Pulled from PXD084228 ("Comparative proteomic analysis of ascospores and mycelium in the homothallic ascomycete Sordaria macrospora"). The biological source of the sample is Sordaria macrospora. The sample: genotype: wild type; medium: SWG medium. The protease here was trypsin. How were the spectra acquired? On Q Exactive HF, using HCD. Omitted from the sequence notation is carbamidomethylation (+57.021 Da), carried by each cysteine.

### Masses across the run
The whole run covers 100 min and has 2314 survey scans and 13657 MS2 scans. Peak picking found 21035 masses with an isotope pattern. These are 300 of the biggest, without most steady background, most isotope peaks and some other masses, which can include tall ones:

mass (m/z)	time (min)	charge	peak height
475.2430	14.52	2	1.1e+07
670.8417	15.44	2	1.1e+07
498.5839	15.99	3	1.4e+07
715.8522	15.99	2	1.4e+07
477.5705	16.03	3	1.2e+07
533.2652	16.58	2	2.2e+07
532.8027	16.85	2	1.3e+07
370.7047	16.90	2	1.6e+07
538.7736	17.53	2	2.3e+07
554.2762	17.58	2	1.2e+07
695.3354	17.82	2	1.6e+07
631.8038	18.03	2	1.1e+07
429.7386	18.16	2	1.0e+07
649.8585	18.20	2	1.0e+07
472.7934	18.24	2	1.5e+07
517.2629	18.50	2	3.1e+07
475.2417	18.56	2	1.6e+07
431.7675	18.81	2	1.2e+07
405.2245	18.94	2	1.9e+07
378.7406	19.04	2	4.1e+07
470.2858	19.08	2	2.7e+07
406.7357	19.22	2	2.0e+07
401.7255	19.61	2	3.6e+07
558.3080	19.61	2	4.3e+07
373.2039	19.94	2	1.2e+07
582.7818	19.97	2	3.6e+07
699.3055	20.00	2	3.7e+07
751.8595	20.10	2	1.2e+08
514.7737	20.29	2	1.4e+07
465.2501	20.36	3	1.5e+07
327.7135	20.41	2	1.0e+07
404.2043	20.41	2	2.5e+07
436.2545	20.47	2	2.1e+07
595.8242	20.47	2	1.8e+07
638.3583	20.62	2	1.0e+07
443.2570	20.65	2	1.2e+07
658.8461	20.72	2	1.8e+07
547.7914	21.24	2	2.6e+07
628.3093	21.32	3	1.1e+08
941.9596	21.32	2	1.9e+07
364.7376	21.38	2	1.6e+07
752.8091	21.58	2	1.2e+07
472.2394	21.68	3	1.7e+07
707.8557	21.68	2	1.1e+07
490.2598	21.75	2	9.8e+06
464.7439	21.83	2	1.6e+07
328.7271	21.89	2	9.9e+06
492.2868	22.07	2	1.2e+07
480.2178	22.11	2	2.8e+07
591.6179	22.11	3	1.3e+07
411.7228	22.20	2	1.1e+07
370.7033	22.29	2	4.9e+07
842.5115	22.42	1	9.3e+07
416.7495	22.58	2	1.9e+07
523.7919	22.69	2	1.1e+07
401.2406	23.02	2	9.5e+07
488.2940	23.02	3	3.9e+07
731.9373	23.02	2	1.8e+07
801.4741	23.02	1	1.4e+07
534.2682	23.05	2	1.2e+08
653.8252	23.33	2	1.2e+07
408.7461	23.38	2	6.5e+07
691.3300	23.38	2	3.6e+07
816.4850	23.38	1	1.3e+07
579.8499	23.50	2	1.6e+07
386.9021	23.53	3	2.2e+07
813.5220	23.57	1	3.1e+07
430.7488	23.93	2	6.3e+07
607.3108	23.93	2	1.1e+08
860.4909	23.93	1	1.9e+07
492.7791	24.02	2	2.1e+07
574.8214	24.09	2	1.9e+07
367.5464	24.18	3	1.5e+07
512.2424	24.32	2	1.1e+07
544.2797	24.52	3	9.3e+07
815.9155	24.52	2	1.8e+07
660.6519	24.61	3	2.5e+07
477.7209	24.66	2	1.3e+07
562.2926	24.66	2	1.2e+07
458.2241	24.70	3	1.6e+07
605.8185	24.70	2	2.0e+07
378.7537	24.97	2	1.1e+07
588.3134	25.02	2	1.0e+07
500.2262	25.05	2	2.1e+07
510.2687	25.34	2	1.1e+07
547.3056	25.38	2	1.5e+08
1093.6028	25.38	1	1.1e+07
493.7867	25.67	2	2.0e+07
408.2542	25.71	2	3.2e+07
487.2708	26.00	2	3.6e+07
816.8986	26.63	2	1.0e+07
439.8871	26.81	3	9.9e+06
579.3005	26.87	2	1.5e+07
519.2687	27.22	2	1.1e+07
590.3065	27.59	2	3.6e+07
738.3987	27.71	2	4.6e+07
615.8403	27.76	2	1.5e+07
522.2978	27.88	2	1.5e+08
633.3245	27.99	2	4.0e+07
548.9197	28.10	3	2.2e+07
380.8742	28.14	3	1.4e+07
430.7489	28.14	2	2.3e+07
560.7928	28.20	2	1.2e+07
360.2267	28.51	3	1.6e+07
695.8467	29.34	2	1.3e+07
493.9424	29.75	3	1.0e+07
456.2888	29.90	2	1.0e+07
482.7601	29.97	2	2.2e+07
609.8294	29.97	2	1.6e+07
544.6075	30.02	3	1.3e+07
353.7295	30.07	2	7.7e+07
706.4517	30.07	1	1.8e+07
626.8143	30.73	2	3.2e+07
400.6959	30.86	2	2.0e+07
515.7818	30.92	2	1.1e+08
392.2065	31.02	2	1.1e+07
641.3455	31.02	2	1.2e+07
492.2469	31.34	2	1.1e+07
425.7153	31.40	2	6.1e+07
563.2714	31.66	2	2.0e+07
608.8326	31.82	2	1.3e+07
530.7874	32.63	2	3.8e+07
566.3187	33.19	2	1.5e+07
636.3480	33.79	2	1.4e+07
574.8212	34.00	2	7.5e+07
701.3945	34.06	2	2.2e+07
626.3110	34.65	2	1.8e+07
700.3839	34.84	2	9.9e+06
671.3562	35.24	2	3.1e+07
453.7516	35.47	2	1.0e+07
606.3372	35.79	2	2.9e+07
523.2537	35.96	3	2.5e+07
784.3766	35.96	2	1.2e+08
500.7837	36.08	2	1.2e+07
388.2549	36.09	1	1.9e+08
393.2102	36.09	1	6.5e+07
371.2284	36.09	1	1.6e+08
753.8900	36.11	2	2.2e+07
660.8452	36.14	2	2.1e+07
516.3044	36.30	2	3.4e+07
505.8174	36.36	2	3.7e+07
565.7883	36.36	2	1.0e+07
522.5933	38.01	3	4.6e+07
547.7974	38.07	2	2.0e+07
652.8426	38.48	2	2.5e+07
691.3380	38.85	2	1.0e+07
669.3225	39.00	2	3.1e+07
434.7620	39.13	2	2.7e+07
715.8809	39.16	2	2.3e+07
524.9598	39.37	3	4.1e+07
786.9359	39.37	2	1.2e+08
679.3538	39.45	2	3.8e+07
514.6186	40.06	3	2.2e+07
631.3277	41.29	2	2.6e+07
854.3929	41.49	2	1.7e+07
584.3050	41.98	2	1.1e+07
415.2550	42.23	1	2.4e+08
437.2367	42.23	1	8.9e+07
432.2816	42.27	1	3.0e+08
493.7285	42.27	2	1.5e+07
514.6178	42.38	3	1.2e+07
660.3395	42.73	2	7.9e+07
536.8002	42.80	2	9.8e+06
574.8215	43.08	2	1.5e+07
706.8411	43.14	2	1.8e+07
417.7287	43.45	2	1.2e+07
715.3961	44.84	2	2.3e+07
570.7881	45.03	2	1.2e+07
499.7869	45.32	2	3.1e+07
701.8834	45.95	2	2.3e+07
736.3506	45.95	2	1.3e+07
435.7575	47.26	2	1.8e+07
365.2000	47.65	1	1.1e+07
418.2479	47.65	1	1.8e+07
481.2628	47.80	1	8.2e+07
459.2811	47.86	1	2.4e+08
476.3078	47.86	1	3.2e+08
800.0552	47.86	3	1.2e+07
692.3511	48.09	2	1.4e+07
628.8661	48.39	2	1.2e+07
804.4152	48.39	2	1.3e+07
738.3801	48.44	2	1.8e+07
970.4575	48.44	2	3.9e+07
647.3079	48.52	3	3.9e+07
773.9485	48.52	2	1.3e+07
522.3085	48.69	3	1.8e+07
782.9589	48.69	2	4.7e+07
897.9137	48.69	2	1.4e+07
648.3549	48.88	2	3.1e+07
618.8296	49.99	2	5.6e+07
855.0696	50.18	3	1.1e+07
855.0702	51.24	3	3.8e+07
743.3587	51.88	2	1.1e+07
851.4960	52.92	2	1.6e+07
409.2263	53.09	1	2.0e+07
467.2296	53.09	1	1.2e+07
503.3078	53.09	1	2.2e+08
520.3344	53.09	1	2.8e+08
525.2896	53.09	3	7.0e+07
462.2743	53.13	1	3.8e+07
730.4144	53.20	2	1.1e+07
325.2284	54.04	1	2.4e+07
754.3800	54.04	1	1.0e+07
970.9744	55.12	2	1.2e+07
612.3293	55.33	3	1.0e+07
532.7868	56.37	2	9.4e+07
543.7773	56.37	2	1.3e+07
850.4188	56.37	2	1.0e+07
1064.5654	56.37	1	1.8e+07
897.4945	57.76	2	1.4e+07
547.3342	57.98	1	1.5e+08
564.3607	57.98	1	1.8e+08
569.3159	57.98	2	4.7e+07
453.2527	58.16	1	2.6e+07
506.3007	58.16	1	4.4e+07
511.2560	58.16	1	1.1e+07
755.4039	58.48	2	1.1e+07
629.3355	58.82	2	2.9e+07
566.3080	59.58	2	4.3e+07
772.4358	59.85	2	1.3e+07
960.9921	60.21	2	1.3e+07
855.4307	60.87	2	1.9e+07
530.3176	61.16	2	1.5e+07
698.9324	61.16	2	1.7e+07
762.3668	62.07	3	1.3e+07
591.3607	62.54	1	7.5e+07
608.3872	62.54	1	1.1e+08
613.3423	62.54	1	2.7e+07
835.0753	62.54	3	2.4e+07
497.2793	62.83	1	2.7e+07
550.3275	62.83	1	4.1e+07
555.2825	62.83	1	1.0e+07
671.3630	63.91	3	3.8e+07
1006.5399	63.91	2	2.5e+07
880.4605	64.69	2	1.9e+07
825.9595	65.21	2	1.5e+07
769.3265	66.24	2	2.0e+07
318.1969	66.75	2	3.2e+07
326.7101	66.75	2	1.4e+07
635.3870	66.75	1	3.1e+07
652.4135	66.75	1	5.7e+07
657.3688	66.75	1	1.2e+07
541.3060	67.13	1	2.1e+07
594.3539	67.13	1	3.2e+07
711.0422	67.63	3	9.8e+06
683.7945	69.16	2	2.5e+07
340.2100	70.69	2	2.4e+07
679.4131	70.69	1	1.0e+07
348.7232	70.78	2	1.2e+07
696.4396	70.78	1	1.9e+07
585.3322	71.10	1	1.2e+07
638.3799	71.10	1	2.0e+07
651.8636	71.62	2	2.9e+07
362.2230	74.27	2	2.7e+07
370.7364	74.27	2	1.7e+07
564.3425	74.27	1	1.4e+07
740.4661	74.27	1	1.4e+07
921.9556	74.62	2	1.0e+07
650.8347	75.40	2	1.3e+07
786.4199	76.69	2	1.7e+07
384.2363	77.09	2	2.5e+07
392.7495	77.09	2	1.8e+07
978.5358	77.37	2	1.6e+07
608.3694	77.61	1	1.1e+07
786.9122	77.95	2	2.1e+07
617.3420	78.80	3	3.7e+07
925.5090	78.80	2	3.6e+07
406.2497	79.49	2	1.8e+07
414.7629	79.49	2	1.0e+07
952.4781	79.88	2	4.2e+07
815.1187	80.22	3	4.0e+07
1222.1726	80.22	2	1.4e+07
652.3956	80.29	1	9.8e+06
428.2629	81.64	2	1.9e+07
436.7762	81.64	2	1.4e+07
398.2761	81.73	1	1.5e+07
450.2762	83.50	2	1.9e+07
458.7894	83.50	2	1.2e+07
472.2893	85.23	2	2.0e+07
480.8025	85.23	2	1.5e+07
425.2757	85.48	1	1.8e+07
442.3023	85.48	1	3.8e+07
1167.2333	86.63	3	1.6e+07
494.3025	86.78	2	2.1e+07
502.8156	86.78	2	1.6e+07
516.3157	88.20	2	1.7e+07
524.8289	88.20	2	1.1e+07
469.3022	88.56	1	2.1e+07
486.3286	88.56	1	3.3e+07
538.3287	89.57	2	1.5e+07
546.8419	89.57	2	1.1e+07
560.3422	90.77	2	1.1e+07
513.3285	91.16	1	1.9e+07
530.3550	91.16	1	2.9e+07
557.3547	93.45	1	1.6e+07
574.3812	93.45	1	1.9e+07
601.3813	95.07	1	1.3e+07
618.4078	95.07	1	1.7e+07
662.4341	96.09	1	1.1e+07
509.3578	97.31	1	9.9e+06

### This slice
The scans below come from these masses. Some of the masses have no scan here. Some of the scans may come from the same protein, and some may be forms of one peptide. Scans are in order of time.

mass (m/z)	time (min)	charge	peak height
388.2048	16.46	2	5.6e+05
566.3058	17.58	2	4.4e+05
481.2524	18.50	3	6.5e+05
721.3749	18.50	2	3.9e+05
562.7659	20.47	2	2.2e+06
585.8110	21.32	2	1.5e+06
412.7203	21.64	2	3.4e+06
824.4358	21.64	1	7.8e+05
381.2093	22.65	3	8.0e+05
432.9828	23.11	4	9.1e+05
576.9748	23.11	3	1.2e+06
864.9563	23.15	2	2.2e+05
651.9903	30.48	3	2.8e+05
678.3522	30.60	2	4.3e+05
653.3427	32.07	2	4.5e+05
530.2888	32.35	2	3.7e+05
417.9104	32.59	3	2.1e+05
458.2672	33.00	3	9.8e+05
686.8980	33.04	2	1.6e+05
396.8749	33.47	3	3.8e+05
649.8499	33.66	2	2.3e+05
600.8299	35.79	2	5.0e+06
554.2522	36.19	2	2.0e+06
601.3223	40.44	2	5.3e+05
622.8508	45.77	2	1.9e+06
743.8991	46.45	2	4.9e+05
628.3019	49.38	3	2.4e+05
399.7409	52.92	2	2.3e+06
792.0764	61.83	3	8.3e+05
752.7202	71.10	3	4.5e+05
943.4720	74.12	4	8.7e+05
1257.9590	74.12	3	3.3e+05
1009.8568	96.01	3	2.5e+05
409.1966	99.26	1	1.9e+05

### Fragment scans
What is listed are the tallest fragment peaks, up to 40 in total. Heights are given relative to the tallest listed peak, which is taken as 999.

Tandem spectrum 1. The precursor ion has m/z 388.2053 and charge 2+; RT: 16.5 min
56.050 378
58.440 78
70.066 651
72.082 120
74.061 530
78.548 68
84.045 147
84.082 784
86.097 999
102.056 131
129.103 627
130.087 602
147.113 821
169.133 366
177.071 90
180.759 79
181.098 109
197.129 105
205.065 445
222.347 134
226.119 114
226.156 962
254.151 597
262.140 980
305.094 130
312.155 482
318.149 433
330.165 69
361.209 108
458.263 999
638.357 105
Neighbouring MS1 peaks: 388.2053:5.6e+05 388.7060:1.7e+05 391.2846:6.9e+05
Ions assigned: 147.113 is y1 +K, 262.140 is y2 +D, 361.209 is y3 +V, 458.263 is y4 +P, 205.065 is b2 +M[+15.9949]G, 318.149 is b3 +L, 129.103 is y1-H2O, 130.087 is y1-NH3, 254.151 is b3-CH4SO, 177.071 is a2, 169.133 is int PV-CO, 197.129 is int PV, 312.155 is int PVD, 70.066 is immonium P, 72.082 is immonium V, 84.082 is immonium K-NH3, 86.097 is immonium L/I
ID: M[+15.9949]GLPVDK [near certain, 99%]

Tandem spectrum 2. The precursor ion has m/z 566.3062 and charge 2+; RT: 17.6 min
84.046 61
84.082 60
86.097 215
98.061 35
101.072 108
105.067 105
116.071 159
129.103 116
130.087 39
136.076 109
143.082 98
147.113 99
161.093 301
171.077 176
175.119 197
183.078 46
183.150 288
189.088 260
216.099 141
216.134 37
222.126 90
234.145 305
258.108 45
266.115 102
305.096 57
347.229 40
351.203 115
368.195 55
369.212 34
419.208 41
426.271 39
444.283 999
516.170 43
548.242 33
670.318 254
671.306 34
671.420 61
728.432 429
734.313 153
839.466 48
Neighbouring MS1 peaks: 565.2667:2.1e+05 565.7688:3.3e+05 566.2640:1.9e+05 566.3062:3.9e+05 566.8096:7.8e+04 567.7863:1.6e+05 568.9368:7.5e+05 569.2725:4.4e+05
Ions assigned: 147.113 is y1 +K, 234.145 is y2 +S, 347.229 is y3 +L, 444.283 is y4 +P, 728.432 is y8, 189.088 is b2 +TS, 129.103 is y1-H2O, 130.087 is y1-NH3, 216.134 is y2-H2O, 426.271 is y4-H2O, 839.466 is y9-NH3, 171.077 is b2-H2O, 258.108 is b3-H2O, 670.318 is b8-H2O, 671.306 is b8-NH3, 161.093 is a2, 216.099 is int SQ, 84.046 is immonium Q-NH3, 84.082 is immonium K-NH3, 86.097 is immonium L/I, 101.072 is immonium Q
ID: TSSQGGGIPLSK [near certain, 99%]

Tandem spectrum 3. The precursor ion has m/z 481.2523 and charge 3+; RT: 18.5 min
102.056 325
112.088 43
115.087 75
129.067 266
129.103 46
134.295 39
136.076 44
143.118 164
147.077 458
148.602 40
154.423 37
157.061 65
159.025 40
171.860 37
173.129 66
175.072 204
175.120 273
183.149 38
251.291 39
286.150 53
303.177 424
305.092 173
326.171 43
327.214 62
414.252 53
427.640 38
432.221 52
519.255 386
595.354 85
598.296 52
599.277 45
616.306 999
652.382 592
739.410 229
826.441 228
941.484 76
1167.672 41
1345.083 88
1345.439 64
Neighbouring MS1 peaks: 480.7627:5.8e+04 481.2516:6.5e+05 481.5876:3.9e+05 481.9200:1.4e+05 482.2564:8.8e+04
Ions assigned: 175.120 is y1 +R, 303.177 is y2 +Q, 432.221 is y3 +E, 519.255 is y4 +S, 616.306 is y5 +P, 941.484 is y8 +PLD, 175.072 is b2 +SS, 826.441 is b8, 286.150 is y2-NH3, 598.296 is y5-H2O, 599.277 is y5-NH3, 157.061 is b2-H2O, 147.077 is a2, 326.171 is int PLD, 327.214 is int GLR, 102.056 is immonium E, 112.088 is immonium R-NH3
ID: SSGLRPLDPSEQR [near certain, 99%]

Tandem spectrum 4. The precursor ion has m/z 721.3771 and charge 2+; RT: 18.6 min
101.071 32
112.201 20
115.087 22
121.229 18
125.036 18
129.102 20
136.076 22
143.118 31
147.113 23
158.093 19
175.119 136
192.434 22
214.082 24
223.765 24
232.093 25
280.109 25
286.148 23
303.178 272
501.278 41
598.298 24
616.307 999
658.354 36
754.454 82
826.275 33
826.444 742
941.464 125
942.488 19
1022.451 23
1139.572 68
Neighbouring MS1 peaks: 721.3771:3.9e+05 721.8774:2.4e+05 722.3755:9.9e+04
The same neutral mass as scan 3, in a different charge state and at about the same time. Recurring here: scan 3's b8, y1, y2, y5 and y8.
Ions assigned: 175.119 is y1 +R, 303.178 is y2 +Q, 616.307 is y5 +PSE, 941.464 is y8 +PLD, 232.093 is b3 +SSG, 501.278 is b5 +LR, 826.444 is b8 +PLD, 1139.572 is b11 +PSE, 158.093 is y1-NH3, 286.148 is y2-NH3, 598.298 is y5-H2O, 214.082 is b3-H2O, 101.071 is immonium Q
ID: SSGLRPLDPSEQR [very likely, 90%]

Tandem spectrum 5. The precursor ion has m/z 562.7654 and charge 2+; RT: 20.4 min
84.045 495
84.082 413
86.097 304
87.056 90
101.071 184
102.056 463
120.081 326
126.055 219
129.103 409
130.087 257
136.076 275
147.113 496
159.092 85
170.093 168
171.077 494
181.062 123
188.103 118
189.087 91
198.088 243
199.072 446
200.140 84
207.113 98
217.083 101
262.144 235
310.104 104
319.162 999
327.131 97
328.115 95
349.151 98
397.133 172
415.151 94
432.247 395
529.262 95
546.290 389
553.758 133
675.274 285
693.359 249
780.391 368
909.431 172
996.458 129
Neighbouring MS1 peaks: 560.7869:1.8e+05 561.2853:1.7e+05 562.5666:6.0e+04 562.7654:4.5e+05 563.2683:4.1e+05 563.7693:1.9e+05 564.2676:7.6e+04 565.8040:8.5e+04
Ions assigned: 147.113 is y1 +K, 262.144 is y2 +D, 319.162 is y3 +G, 432.247 is y4 +I, 546.290 is y5 +N, 693.359 is y6 +F, 780.391 is y7 +S, 909.431 is y8 +E, 996.458 is y9 +S, 129.103 is y1-H2O, 130.087 is y1-NH3, 529.262 is y5-NH3, 198.088 is b2-H2O, 199.072 is b2-NH3, 327.131 is b3-H2O, 328.115 is b3-NH3, 415.151 is b4-NH3, 675.274 is b6-H2O, 101.071 is a1, 188.103 is a2, 553.758 is precursor-H2O 2+, 189.087 is int SE-CO, 217.083 is int SE, 349.151 is int SFN, 84.045 is immonium E-H2O, 84.082 is immonium K-NH3, 86.097 is immonium L/I, 87.056 is immonium N, 102.056 is immonium E, 120.081 is immonium F
ID: QSESFNIGDK [near certain, 99%]

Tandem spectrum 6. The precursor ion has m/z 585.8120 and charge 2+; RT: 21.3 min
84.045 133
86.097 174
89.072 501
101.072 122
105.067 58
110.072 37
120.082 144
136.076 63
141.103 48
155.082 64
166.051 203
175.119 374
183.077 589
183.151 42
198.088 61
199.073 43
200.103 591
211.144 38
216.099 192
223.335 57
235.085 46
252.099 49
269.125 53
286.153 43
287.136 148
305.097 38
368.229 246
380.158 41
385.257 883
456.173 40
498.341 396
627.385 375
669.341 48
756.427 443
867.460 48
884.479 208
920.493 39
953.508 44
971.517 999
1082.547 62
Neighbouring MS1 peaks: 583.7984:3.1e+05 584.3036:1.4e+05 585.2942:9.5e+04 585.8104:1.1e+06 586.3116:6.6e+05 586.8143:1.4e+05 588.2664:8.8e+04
Ions assigned: 175.119 is y1 +R, 385.257 is y3 +PL, 498.341 is y4 +I, 627.385 is y5 +E, 756.427 is y6 +E, 884.479 is y7 +Q, 971.517 is y8 +S, 200.103 is b2 +AQ, 287.136 is b3 +S, 368.229 is y3-NH3, 867.460 is y7-NH3, 953.508 is y8-H2O, 1082.547 is y9-NH3, 183.077 is b2-NH3, 269.125 is b3-H2O, 183.151 is int IP-CO, 198.088 is int QS-H2O, 211.144 is int IP, 216.099 is int QS, 84.045 is immonium E-H2O, 86.097 is immonium L/I, 101.072 is immonium Q
ID: AQSQEEIPLR [near certain, 99%]

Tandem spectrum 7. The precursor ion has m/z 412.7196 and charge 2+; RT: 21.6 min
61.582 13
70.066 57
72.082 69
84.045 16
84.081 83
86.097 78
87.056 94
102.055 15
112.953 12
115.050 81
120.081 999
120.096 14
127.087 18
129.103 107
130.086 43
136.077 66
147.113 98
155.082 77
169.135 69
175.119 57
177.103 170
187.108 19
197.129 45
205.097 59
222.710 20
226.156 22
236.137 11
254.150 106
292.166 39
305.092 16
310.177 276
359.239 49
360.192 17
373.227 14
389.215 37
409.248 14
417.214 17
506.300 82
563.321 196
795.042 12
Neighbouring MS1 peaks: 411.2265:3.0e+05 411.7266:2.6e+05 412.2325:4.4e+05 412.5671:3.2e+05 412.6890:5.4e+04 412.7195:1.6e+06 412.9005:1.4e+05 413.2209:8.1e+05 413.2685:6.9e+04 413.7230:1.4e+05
Ions assigned: 147.113 is y1 +K, 310.177 is y2 +Y, 409.248 is y3 +V, 506.300 is y4 +P, 563.321 is y5 +G, 115.050 is b2 +GG, 129.103 is y1-H2O, 130.086 is y1-NH3, 292.166 is y2-H2O, 87.056 is a2, 127.087 is int GP-CO, 155.082 is int GP, 169.135 is int PV-CO, 177.103 is int GF-CO, 197.129 is int PV, 205.097 is int GF, 254.150 is int GPV, 360.192 is int PVY, 417.214 is int GPVY, 70.066 is immonium P, 72.082 is immonium V, 84.081 is immonium K-NH3, 120.081 is immonium F, 136.077 is immonium Y
ID: GGFGPVYK [near certain, 99%]

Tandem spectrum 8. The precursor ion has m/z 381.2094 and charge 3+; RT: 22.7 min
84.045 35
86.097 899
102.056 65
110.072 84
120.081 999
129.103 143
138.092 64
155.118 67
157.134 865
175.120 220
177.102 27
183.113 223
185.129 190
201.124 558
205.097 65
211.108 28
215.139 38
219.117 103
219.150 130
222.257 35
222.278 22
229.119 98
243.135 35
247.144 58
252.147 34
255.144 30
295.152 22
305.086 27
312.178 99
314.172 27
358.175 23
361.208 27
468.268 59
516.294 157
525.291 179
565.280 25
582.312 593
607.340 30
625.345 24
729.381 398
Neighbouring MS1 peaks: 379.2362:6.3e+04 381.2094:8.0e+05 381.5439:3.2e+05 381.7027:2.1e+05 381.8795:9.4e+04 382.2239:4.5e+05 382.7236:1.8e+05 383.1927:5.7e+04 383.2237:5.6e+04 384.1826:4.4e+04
Ions assigned: 175.120 is y1 +R, 312.178 is y2 +H, 468.268 is y4 +GV, 525.291 is y5 +G, 582.312 is y6 +G, 729.381 is y7 +F, 185.129 is b2 +AI, 314.172 is b3 +E, 295.152 is y2-NH3, 565.280 is y6-NH3, 157.134 is a2, 177.102 is int FG-CO, 201.124 is int EV-CO, 205.097 is int FG, 211.108 is int EV-H2O, 215.139 is int IE-CO, 219.150 is int VF-CO, 229.119 is int EV, 243.135 is int IE, 247.144 is int VF, 84.045 is immonium E-H2O, 86.097 is immonium L/I, 102.056 is immonium E, 110.072 is immonium H, 120.081 is immonium F
ID: AIEVFGGGVHR [near certain, 99%]

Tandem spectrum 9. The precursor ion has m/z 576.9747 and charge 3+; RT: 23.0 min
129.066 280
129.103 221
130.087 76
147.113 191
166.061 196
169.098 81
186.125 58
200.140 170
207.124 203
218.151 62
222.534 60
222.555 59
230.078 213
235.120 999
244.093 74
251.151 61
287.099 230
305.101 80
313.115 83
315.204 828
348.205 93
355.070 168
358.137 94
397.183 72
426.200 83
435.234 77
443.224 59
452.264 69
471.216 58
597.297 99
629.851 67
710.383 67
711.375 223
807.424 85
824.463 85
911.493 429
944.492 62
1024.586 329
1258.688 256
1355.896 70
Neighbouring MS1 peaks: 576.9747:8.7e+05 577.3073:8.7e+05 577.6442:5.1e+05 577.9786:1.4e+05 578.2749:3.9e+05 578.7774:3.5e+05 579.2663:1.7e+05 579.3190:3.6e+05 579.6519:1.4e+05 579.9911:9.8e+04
Ions assigned: 147.113 is y1 +K, 218.151 is y2 +A, 315.204 is y3 +P, 452.264 is y4 +H, 711.375 is y7 +STA, 824.463 is y8 +L, 911.493 is y9 +S, 1024.586 is y10 +I, 1258.688 is y12 +PH, 629.851 is y12 2+, 129.066 is b2 +AG, 244.093 is b3 +D, 358.137 is b4 +N, 471.216 is b5 +I, 129.103 is y1-H2O, 130.087 is y1-NH3, 200.140 is y2-H2O, 435.234 is y4-NH3, 807.424 is y8-NH3, 443.224 is a5, 169.098 is int PA, 207.124 is int PH-CO, 230.078 is int DN, 235.120 is int PH, 251.151 is int HI, 287.099 is int GDN, 348.205 is int IPH, 397.183 is int STAH
ID: AGDNIPHISLSTAHPAK [near certain, 99%]

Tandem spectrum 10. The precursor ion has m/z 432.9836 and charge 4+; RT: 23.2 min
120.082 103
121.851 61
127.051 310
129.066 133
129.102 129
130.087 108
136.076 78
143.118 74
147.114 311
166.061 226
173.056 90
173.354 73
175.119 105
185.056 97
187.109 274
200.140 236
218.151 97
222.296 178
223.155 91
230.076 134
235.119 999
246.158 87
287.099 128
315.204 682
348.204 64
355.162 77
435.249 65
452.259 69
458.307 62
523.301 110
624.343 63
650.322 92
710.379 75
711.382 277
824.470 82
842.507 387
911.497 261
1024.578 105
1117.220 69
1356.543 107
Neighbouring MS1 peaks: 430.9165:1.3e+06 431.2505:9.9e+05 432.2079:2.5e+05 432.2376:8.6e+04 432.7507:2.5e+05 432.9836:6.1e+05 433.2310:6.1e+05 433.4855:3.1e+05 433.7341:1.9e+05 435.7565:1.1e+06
Same neutral mass as scan 9, in a different charge state and at about the same time. Shared peaks include scan 9's y1, y2, y3, y4, y7, y8, y9 and y10.
Ions assigned: 147.114 is y1 +K, 218.151 is y2 +A, 315.204 is y3 +P, 452.259 is y4 +H, 523.301 is y5 +A, 624.343 is y6 +T, 711.382 is y7 +S, 824.470 is y8 +L, 911.497 is y9 +S, 1024.578 is y10 +I, 129.066 is b2 +AG, 129.102 is y1-H2O, 130.087 is y1-NH3, 200.140 is y2-H2O, 287.099 is int GDN, 348.204 is int IPH
ID: AGDNIPHISLSTAHPAK [near certain, 99%]

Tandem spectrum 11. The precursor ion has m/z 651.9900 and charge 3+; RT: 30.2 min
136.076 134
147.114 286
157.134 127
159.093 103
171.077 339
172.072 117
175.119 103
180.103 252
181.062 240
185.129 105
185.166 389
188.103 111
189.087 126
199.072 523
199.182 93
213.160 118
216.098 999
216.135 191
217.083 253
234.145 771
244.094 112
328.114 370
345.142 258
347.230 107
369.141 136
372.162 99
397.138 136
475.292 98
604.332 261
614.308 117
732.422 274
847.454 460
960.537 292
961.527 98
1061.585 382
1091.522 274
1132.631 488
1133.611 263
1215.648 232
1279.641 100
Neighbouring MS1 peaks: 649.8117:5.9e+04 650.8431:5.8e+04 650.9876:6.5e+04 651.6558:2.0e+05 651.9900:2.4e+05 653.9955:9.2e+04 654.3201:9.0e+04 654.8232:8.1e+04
Ions assigned: nothing assigned
ID: unidentified

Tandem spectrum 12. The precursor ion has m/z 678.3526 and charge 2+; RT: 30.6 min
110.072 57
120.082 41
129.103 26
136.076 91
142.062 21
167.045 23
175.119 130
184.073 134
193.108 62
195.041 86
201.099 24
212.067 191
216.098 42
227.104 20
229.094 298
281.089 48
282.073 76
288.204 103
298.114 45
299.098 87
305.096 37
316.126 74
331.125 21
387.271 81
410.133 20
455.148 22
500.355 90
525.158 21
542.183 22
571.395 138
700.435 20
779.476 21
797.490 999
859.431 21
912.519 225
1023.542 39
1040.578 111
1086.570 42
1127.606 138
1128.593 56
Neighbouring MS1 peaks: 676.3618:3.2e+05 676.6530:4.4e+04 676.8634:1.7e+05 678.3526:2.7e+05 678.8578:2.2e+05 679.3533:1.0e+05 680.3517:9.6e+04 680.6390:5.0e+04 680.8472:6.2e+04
Ions assigned: 175.119 is y1 +R, 288.204 is y2 +I, 387.271 is y3 +V, 500.355 is y4 +L, 571.395 is y5 +A, 700.435 is y6 +E, 797.490 is y7 +P, 912.519 is y8 +D, 1040.578 is y9 +Q, 1127.606 is y10 +S, 229.094 is b2 +NN, 316.126 is b3 +S, 779.476 is y7-H2O, 1023.542 is y9-NH3, 212.067 is b2-NH3, 298.114 is b3-H2O, 299.098 is b3-NH3, 542.183 is b5-NH3, 201.099 is a2, 216.098 is int SQ, 227.104 is int PE, 331.125 is int SQD
ID: NNSQDPEALVIR [near certain, 99%]

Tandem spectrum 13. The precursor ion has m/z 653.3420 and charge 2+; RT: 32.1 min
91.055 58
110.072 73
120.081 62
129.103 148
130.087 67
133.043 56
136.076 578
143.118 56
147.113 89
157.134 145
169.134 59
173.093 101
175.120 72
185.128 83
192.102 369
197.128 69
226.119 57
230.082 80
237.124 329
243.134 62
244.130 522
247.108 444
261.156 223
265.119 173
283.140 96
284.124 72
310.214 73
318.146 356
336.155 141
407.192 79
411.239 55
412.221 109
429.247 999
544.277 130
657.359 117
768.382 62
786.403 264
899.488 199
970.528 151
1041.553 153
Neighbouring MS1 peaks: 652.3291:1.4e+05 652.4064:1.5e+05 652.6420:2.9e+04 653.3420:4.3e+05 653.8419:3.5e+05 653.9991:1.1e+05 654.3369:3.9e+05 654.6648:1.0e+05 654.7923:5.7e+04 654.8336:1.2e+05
Ions assigned: 147.113 is y1 +K, 261.156 is y2 +N, 429.247 is y4 +PA, 544.277 is y5 +D, 657.359 is y6 +I, 786.403 is y7 +E, 899.488 is y8 +L, 970.528 is y9 +A, 1041.553 is y10 +A, 265.119 is b2 +YT, 336.155 is b3 +A, 407.192 is b4 +A, 129.103 is y1-H2O, 130.087 is y1-NH3, 244.130 is y2-NH3, 411.239 is y4-H2O, 412.221 is y4-NH3, 768.382 is y7-H2O, 247.108 is b2-H2O, 318.146 is b3-H2O, 237.124 is a2, 157.134 is int AL-CO, 173.093 is int TA, 185.128 is int AL, 243.134 is int LE, 283.140 is int PAN, 284.124 is int DPA, 136.076 is immonium Y
ID: YTAALEIDPANK [near certain, 99%]

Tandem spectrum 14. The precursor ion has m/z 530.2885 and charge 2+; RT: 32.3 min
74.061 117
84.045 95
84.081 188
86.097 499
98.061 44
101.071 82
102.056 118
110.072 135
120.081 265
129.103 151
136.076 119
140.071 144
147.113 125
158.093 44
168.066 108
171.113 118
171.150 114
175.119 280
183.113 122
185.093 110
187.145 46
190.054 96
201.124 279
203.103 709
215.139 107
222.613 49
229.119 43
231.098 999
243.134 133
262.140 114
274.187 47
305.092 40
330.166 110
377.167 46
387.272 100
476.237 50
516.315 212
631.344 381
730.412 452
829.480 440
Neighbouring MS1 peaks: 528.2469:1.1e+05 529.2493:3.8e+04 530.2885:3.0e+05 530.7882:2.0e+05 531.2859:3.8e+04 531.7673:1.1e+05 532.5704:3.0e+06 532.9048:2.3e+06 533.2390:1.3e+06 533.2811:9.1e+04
Ions assigned: 175.119 is y1 +R, 274.187 is y2 +V, 387.272 is y3 +L, 516.315 is y4 +E, 631.344 is y5 +D, 730.412 is y6 +V, 829.480 is y7 +V, 231.098 is b2 +TE, 330.166 is b3 +V, 158.093 is y1-NH3, 74.061 is a1, 203.103 is a2, 201.124 is int EV-CO, 215.139 is int EL-CO, 229.119 is int EV, 243.134 is int EL, 84.045 is immonium E-H2O, 86.097 is immonium L/I, 102.056 is immonium E
ID: TEVVDELVR [near certain, 99%]

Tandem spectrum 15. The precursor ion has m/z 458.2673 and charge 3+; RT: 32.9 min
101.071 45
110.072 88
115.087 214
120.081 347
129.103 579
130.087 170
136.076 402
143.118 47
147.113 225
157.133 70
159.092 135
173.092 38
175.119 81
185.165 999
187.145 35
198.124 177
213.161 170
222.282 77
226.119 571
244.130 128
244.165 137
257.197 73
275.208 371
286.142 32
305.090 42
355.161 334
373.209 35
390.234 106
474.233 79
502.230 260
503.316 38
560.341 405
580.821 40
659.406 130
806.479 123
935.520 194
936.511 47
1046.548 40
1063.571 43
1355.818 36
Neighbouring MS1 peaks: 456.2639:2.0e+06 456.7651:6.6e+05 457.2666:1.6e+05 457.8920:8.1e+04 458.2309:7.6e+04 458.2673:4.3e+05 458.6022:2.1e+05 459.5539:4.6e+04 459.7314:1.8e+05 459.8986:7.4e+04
Ions assigned: 147.113 is y1 +K, 275.208 is y2 +K, 390.234 is y3 +D, 503.316 is y4 +L, 560.341 is y5 +G, 659.406 is y6 +V, 806.479 is y7 +F, 935.520 is y8 +E, 1063.571 is y9 +Q, 580.821 is y10 2+ +P, 213.161 is b2 +VL, 129.103 is y1-H2O, 130.087 is y1-NH3, 257.197 is y2-H2O, 373.209 is y3-NH3, 1046.548 is y9-NH3, 185.165 is a2, 198.124 is int PQ-CO, 226.119 is int PQ, 244.130 is int DK, 286.142 is int GLD, 355.161 is int PQE, 502.230 is int PQEF, 101.071 is immonium Q, 120.081 is immonium F
ID: VLPQEFVGLDKK [near certain, 99%]

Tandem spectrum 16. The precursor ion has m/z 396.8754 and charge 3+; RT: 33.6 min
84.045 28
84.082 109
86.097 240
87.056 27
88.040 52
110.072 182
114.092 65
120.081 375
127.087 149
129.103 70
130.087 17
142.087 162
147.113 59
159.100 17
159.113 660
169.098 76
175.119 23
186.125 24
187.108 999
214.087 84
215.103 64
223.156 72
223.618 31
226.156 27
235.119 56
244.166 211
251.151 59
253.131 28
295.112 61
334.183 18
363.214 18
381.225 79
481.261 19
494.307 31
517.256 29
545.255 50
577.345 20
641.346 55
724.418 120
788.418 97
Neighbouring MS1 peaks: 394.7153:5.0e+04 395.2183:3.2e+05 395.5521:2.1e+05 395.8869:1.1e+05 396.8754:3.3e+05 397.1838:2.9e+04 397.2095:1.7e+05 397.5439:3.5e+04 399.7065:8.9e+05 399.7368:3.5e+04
Ions assigned: 147.113 is y1 +K, 244.166 is y2 +P, 381.225 is y3 +H, 494.307 is y4 +L, 641.346 is y5 +M[+15.9949], 788.418 is y6 +F, 215.103 is b2 +DV, 129.103 is y1-H2O, 130.087 is y1-NH3, 226.156 is y2-H2O, 363.214 is y3-H2O, 577.345 is y5-CH4SO, 724.418 is y6-CH4SO, 88.040 is a1, 187.108 is a2, 223.156 is int LH-CO, 235.119 is int HP, 251.151 is int LH, 295.112 is int FM[+15.9949], 545.255 is int FM[+15.9949]LH, 84.082 is immonium K-NH3, 86.097 is immonium L/I, 110.072 is immonium H, 120.081 is immonium F
ID: DVSVFM[+15.9949]LHPK [near certain, 99%]

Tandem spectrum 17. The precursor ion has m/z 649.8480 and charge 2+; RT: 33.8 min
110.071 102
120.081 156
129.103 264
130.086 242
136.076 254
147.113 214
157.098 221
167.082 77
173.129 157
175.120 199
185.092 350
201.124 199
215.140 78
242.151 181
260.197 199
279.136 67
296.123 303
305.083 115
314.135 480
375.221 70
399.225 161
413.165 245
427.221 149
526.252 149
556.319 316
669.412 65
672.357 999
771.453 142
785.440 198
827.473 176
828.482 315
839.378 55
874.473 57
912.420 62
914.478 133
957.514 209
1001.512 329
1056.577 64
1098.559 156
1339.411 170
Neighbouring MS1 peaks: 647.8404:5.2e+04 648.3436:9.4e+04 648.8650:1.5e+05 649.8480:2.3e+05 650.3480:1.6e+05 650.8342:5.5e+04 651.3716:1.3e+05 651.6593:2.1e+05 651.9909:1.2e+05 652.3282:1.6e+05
Ions assigned: 147.113 is y1 +K, 260.197 is y2 +L, 375.221 is y3 +D, 672.357 is y6 +PAE, 785.440 is y7 +I, 914.478 is y8 +E, 1001.512 is y9 +S, 1098.559 is y10 +P, 201.124 is b2 +IS, 129.103 is y1-H2O, 130.086 is y1-NH3, 173.129 is a2, 296.123 is int PSE-H2O, 314.135 is int PSE, 413.165 is int PAED, 427.221 is int PSEI, 526.252 is int PAEDL
ID: ISPSEIPAEDLK [near certain, 99%]

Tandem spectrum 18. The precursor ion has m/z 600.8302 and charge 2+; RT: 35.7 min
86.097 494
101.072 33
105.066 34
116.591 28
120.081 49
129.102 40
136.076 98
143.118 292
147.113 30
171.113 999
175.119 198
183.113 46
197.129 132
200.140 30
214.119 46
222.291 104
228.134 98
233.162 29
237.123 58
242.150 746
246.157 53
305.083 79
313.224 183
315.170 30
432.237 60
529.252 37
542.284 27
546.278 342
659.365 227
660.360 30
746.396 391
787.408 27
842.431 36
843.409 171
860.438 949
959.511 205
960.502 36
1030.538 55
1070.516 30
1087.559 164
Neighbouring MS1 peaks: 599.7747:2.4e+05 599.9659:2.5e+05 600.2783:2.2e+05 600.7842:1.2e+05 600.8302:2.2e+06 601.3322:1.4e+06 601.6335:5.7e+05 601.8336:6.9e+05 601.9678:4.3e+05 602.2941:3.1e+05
Ions assigned: 175.119 is y1 +R, 246.157 is y2 +A, 432.237 is y3 +W, 546.278 is y4 +N, 659.365 is y5 +I, 746.396 is y6 +S, 860.438 is y7 +N, 959.511 is y8 +V, 1030.538 is y9 +A, 1087.559 is y10 +G, 171.113 is b2 +LG, 242.150 is b3 +A, 529.252 is y4-NH3, 842.431 is y7-H2O, 843.409 is y7-NH3, 143.118 is a2, 200.140 is int IN-CO, 214.119 is int VN, 228.134 is int IN, 315.170 is int NSI, 86.097 is immonium L/I
ID: LGAVNSINWAR [near certain, 99%]

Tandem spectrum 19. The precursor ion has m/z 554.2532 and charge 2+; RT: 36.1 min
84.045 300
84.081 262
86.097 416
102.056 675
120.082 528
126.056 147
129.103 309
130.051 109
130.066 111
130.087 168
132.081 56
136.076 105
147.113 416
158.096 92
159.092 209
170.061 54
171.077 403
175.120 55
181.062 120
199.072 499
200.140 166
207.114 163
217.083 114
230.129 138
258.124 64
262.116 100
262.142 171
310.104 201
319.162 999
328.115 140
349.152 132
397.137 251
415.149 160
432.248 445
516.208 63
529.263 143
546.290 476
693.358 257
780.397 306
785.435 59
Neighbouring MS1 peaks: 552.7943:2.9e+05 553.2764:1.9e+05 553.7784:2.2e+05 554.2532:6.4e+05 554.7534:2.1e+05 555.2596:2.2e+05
Against scan 5, this peptide measures about 17.02 Da lighter. Shared peaks include scan 5's y1, y2, y3, y4, y5, y6 and y7.
Ions assigned: 147.113 is y1 +K, 262.142 is y2 +D, 319.162 is y3 +G, 432.248 is y4 +I, 546.290 is y5 +N, 693.358 is y6 +F, 780.397 is y7 +S, 199.072 is b2 +[-17.0265]-QS, 328.115 is b3 +E, 415.149 is b4 +S, 129.103 is y1-H2O, 130.087 is y1-NH3, 529.263 is y5-NH3, 181.062 is b2-H2O, 310.104 is b3-H2O, 397.137 is b4-H2O, 84.045 is a1, 171.077 is a2, 217.083 is int SE, 349.152 is int SFN, 84.081 is immonium K-NH3, 86.097 is immonium L/I, 102.056 is immonium E, 120.082 is immonium F
ID: [-17.0265]-QSESFNIGDK [near certain, 99%]

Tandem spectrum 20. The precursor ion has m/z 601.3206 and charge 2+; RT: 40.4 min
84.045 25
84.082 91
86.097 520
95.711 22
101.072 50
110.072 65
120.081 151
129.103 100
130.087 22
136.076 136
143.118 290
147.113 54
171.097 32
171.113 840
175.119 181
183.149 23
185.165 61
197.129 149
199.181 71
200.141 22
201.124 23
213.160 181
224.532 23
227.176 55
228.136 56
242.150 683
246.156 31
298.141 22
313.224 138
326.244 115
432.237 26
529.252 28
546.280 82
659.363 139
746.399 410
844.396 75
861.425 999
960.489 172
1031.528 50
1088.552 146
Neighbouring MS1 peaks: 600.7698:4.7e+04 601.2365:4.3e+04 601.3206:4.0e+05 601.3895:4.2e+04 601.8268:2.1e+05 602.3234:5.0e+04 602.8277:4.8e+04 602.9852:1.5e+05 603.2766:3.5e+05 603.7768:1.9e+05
Relative to scan 18, the neutral mass is about 0.98 Da heavier. Shared peaks include that scan's b2, b3, y1, y2, y3, y4, y5 and y6. Moved by the same mass: that scan's y7 to 861.425, y8 to 960.489, y9 to 1031.528, y10 to 1088.552.
Ions assigned: 175.119 is y1 +R, 246.156 is y2 +A, 432.237 is y3 +W, 546.280 is y4 +N, 659.363 is y5 +I, 746.399 is y6 +S, 861.425 is y7 +N[+0.9840], 960.489 is y8 +V, 1031.528 is y9 +A, 1088.552 is y10 +G, 171.113 is b2 +LG, 242.150 is b3 +A, 529.252 is y4-NH3, 844.396 is y7-NH3, 143.118 is a2, 200.141 is int IN-CO, 201.124 is int SI, 228.136 is int IN, 86.097 is immonium L/I
ID: LGAVN[+0.9840]SINWAR [near certain, 99%]

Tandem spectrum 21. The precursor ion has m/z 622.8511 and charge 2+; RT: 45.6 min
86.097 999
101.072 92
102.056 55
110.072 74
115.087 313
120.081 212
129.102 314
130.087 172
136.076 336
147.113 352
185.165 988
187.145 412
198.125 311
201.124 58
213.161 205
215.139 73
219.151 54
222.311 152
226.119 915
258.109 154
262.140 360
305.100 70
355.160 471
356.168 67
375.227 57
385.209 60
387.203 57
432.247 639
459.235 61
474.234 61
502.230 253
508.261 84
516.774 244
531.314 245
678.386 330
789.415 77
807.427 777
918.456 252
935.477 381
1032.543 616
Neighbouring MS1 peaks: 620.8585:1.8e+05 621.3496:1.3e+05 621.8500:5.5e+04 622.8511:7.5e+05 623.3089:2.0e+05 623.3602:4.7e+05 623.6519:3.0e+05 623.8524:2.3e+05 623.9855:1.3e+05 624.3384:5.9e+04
Against scan 15, this peptide measures about 128.09 Da lighter. The peaks in common include that scan's b2 and y1. Moved by the same mass: scan 15's y3 to 262.140 (y2 here), y4 to 375.227 (y3 here), y5 to 432.247 (y4 here), y6 to 531.314 (y5 here), y7 to 678.386 (y6 here).
Ions assigned: 147.113 is y1 +K, 262.140 is y2 +D, 375.227 is y3 +L, 432.247 is y4 +G, 531.314 is y5 +V, 678.386 is y6 +F, 807.427 is y7 +E, 935.477 is y8 +Q, 1032.543 is y9 +P, 516.774 is y9 2+, 213.161 is b2 +VL, 129.102 is y1-H2O, 130.087 is y1-NH3, 789.415 is y7-H2O, 918.456 is y8-NH3, 508.261 is y9-NH3 2+, 185.165 is a2, 198.125 is int PQ-CO, 226.119 is int PQ, 258.109 is int QE, 355.160 is int PQE, 385.209 is int VGLD, 502.230 is int PQEF, 86.097 is immonium L/I, 101.072 is immonium Q, 102.056 is immonium E, 120.081 is immonium F
ID: VLPQEFVGLDK [near certain, 99%]

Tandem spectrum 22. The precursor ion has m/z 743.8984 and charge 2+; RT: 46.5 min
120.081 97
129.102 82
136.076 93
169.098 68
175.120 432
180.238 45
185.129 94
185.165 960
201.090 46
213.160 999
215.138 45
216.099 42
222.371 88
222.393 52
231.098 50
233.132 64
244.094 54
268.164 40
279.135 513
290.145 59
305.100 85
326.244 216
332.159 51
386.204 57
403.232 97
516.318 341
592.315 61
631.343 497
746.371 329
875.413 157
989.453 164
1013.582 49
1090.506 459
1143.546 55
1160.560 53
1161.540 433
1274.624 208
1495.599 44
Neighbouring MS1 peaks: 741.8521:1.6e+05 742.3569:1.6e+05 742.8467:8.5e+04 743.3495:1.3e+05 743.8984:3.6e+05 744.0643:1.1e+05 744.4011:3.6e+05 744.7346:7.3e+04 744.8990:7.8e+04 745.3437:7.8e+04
Ions assigned: 175.120 is y1 +R, 290.145 is y2 +D, 403.232 is y3 +L, 516.318 is y4 +I, 631.343 is y5 +D, 746.371 is y6 +N[+0.9840], 875.413 is y7 +E, 989.453 is y8 +N, 1090.506 is y9 +T, 1161.540 is y10 +A, 1274.624 is y11 +I, 213.160 is b2 +LV, 326.244 is b3 +I, 386.204 is y3-NH3, 185.165 is a2, 185.129 is int IA, 216.099 is int TN, 244.094 is int NE
ID: LVIATNEN[+0.9840]DILDR [near certain, 99%]

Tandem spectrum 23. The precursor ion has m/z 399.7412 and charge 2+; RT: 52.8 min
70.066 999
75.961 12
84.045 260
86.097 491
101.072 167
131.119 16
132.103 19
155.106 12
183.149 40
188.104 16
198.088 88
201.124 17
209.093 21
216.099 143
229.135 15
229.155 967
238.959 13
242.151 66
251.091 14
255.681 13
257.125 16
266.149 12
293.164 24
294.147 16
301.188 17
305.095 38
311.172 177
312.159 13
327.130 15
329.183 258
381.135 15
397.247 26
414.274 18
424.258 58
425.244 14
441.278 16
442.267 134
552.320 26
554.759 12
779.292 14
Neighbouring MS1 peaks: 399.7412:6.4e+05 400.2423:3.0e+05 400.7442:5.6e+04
Ions assigned: 229.155 is y2 +IP, 442.267 is y4 +NV, 201.124 is b2 +SI, 424.258 is y4-H2O, 425.244 is y4-NH3, 552.320 is b6-H2O, 70.066 is immonium P, 86.097 is immonium L/I
ID: SIGVNVIP [likely, 80%]; else something else [long shot, 20%]

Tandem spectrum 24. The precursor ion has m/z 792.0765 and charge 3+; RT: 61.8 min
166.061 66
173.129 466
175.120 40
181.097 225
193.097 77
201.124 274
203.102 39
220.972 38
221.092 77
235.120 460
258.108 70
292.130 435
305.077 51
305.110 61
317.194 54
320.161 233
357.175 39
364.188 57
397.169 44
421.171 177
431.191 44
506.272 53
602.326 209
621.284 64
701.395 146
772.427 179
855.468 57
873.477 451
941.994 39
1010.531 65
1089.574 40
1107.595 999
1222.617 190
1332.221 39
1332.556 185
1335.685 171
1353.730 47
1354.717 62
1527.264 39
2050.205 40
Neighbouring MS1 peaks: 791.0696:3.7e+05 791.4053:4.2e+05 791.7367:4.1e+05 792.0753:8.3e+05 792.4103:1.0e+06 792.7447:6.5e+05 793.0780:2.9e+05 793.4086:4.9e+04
Ions assigned: 175.120 is y1 +R, 317.194 is y3 +AA, 602.326 is y6 +GVE, 701.395 is y7 +V, 772.427 is y8 +A, 873.477 is y9 +T, 1010.531 is y10 +H, 1107.595 is y11 +P, 1222.617 is y12 +D, 1335.685 is y13 +L, 941.994 is y18 2+, 201.124 is b2 +SL, 364.188 is b3 +Y, 621.284 is b5 +QE, 855.468 is y9-H2O, 1089.574 is y11-H2O, 173.129 is a2, 193.097 is int GY-CO, 221.092 is int GY, 235.120 is int PH, 258.108 is int QE, 292.130 is int YQ, 320.161 is int VGY, 357.175 is int QEV, 421.171 is int YQE, 506.272 is int PHTAV
ID: SLYQEVGYVLDPHTAVGVEAAR [near certain, 99%]

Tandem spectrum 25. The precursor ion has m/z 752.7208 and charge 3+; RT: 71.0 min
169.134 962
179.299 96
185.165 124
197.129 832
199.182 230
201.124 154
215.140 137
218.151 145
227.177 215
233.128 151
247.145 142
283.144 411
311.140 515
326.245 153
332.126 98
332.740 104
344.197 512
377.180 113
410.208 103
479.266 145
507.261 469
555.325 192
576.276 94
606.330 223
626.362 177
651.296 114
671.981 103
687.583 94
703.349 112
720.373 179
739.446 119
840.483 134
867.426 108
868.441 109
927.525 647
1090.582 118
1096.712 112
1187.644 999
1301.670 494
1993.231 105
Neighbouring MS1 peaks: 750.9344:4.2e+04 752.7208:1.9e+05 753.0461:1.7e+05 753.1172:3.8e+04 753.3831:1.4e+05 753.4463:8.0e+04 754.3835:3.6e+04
Ions assigned: 218.151 is y2 +AK, 555.325 is y5 +HTV, 626.362 is y6 +A, 739.446 is y7 +L, 840.483 is y8 +T, 927.525 is y9 +S, 1090.582 is y10 +Y, 1187.644 is y11 +P, 1301.670 is y12 +N, 201.124 is y2-NH3, 332.126 is b3-H2O, 344.197 is int FPV, 377.180 is int YVN, 410.208 is int VFY, 507.261 is int PVFY, 606.330 is int PVFYV, 720.373 is int PVFYVN
ID: DSFPVFYVNPYSTLAHTVAK [very likely, 90%]

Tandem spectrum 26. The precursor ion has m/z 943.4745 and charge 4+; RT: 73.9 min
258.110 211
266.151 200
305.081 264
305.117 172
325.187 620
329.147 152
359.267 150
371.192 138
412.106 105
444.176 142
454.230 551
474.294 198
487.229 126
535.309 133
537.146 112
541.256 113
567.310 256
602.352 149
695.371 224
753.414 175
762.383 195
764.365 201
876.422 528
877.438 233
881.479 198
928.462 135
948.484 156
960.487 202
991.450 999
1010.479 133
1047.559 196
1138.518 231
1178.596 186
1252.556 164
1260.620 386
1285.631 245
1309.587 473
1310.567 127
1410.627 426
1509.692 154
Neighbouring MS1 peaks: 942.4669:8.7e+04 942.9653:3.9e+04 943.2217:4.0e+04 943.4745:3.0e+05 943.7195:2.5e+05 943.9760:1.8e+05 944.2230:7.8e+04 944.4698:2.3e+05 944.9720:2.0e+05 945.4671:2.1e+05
Ions assigned: 359.267 is y3 +IVK, 474.294 is y4 +D, 602.352 is y5 +Q, 762.383 is y6 +C, 876.422 is y7 +N, 991.450 is y8 +D, 1138.518 is y9 +F, 1252.556 is y10 +N, 1309.587 is y11 +G, 1410.627 is y12 +T, 1509.692 is y13 +V, 753.414 is b7, 881.479 is b8 +Q, 487.229 is y8-H2O 2+, 266.151 is b3-H2O, 258.110 is int QE, 325.187 is int PVQ, 371.192 is int QEL, 454.230 is int PVQE, 567.310 is int PVQEL, 695.371 is int PVQELQ
ID: VSPVQELQMTTVLDANVHNLAVTGNFDNCQDIVK as its M+1 isotope [likely, 75%]; else VSPVQELQMTTVLDAN[+0.9840]VHNLAVTGNFDNCQDIVK [long shot, 5%]; else VSPVQELQMTTVLDANVHN[+0.9840]LAVTGNFDNCQDIVK [long shot, 5%]
The 1 Da shift has two readings: isotope or deamidation.

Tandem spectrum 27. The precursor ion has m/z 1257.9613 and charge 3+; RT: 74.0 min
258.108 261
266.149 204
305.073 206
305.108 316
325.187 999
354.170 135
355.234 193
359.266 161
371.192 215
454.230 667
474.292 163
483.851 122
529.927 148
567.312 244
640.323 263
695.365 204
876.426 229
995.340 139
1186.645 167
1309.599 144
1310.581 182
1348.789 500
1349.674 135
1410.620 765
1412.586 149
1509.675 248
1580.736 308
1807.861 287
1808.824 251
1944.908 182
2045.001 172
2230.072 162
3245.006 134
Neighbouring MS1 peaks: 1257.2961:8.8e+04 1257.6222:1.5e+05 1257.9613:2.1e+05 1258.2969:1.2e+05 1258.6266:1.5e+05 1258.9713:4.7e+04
Ions assigned: 359.266 is y3 +IVK, 474.292 is y4 +D, 876.426 is y7 +NCQ, 1309.599 is y11, 1410.620 is y12 +T, 1509.675 is y13 +V, 1580.736 is y14 +A, 1807.861 is y16 +NL, 1944.908 is y17 +H, 640.323 is b6, 266.149 is b3-H2O, 325.187 is int PVQ, 371.192 is int QEL, 454.230 is int PVQE, 567.312 is int PVQEL
ID: VSPVQELQMTTVLDANVHNLAVTGNFDNCQDIVK as its M+2 isotope [likely, 75%]; else VSPVQELQMTTVLDAN[+0.9840]VHNLAVTGNFDNCQDIVK as its M+1 isotope [long shot, 10%]; else something else [long shot, 15%]
The 1 Da shift has two readings: isotope or deamidation.

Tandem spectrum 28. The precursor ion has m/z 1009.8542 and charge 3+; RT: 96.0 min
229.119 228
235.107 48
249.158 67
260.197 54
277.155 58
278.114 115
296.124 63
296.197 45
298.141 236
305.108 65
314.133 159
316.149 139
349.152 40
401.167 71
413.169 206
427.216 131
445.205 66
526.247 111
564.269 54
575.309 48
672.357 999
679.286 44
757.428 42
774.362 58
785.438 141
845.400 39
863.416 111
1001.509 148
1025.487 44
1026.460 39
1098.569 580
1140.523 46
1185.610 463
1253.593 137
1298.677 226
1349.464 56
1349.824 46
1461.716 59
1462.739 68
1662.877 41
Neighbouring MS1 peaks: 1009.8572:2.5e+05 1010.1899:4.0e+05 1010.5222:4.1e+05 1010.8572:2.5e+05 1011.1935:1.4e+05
Relative to scan 17, this peptide measures about 1728.86 Da heavier. Shared peaks include that scan's y2, y6, y7, y9 and y10.
Ions assigned: 260.197 is y2 +LK, 575.309 is y5 +AED, 672.357 is y6 +P, 785.438 is y7 +I, 1001.509 is y9 +SE, 1098.569 is y10 +P, 1185.610 is y11 +S, 1298.677 is y12 +I, 229.119 is b2 +DL, 316.149 is b3 +S, 564.269 is b5 +FT, 679.286 is b6 +D, 863.416 is b8 +LA, 1026.460 is b9 +Y, 1140.523 is b10 +N, 1253.593 is b11 +I, 298.141 is b3-H2O, 445.205 is b4-H2O, 774.362 is b7-H2O, 845.400 is b8-H2O, 235.107 is int SF, 249.158 is int LY-CO, 277.155 is int LY, 278.114 is int YN, 296.124 is int PSE-H2O, 314.133 is int PSE, 349.152 is int AYN, 401.167 is int SPSE, 413.169 is int PAED, 427.216 is int PSEI, 526.247 is int PAEDL
ID: DLSFTDLAYNIISLYISPSEIPAEDLK [near certain, 99%]

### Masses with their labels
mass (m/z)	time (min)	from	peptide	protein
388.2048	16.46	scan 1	M[+15.9949]GLPVDK	Threonine synthase (A0A8S8ZFR0)
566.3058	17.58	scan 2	TSSQGGGIPLSK	Protein SDS23 (A0A8S9A3Z6)
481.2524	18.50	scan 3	SSGLRPLDPSEQR	Protein SDS23 (A0A8S9A3Z6)
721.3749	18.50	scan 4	SSGLRPLDPSEQR	Protein SDS23 (A0A8S9A3Z6)
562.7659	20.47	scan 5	QSESFNIGDK	Threonine synthase (A0A8S8ZFR0)
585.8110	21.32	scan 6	AQSQEEIPLR	Protein SDS23 (A0A8S9A3Z6)
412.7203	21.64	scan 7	GGFGPVYK	Threonine synthase (A0A8S8ZFR0)
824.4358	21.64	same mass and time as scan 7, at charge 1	GGFGPVYK	Threonine synthase (A0A8S8ZFR0)
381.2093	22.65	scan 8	AIEVFGGGVHR	Protein SDS23 (A0A8S9A3Z6)
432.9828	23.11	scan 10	AGDNIPHISLSTAHPAK	Threonine synthase (A0A8S8ZFR0)
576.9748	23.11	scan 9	AGDNIPHISLSTAHPAK	Threonine synthase (A0A8S8ZFR0)
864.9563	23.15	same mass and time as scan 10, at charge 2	AGDNIPHISLSTAHPAK	Threonine synthase (A0A8S8ZFR0)
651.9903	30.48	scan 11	unknown	-
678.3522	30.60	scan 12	NNSQDPEALVIR	J domain-containing protein (A0A8S8ZID9)
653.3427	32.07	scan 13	YTAALEIDPANK	J domain-containing protein (A0A8S8ZID9)
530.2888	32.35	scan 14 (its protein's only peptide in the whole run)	TEVVDELVR	Cns1/TTC4 wheel domain-containing protein (A0A8S8ZPY4) (rests on one peptide)
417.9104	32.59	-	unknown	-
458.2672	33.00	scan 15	VLPQEFVGLDKK	Threonine synthase (A0A8S8ZFR0)
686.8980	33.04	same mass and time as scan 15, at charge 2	VLPQEFVGLDKK	Threonine synthase (A0A8S8ZFR0)
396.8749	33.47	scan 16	DVSVFM[+15.9949]LHPK	Threonine synthase (A0A8S8ZFR0)
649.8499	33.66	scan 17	ISPSEIPAEDLK	Threonine synthase (A0A8S8ZFR0)
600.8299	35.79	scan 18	LGAVNSINWAR	Threonine synthase (A0A8S8ZFR0)
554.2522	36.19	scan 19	[-17.0265]-QSESFNIGDK	Threonine synthase (A0A8S8ZFR0)
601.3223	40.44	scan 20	LGAVN[+0.9840]SINWAR	Threonine synthase (A0A8S8ZFR0)
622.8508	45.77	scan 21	VLPQEFVGLDK	Threonine synthase (A0A8S8ZFR0)
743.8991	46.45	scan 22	LVIATNEN[+0.9840]DILDR	Threonine synthase (A0A8S8ZFR0)
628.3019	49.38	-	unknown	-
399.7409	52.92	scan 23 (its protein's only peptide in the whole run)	SIGVNVIP (uncertain)	Large ribosomal subunit protein uL11m (A0A8S9A4S6), if the peptide is right (rests on one peptide)
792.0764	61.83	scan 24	SLYQEVGYVLDPHTAVGVEAAR	Threonine synthase (A0A8S8ZFR0)
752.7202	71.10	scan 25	DSFPVFYVNPYSTLAHTVAK	Protein SDS23 (A0A8S9A3Z6)
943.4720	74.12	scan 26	VSPVQELQMTTVLDANVHNLAVTGNFDNCQDIVK as its M+1 isotope (uncertain)	Threonine synthase (A0A8S8ZFR0)
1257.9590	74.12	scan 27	VSPVQELQMTTVLDANVHNLAVTGNFDNCQDIVK as its M+2 isotope (uncertain)	Threonine synthase (A0A8S8ZFR0)
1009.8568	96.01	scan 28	DLSFTDLAYNIISLYISPSEIPAEDLK	Threonine synthase (A0A8S8ZFR0)
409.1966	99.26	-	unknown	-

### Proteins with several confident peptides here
- Scans 1, 5, 7, 9, 10, 15, 16, 17, 18, 19, 20, 21, 22, 24, 26, 27 and 28: 13 peptides of Threonine synthase (SMACR_08873, A0A8S8ZFR0). These scans cover residues 68-94, 186-195, 198-231, 245-255, 273-282, 304-323, 413-420, 446-467, 473-489 and 510-521 of its 554 residues.
- Scans 2, 3, 4, 6, 8 and 25: 5 peptides of Protein SDS23 (SMACR_03525, A0A8S9A3Z6). These scans cover residues 42-53, 200-209, 232-242, 369-388 and 502-514 of its 544 residues.
- Scans 12 and 13: 2 peptides of J domain-containing protein (SMACR_02254, A0A8S8ZID9). These scans cover residues 481-492 and 555-566 of its 795 residues.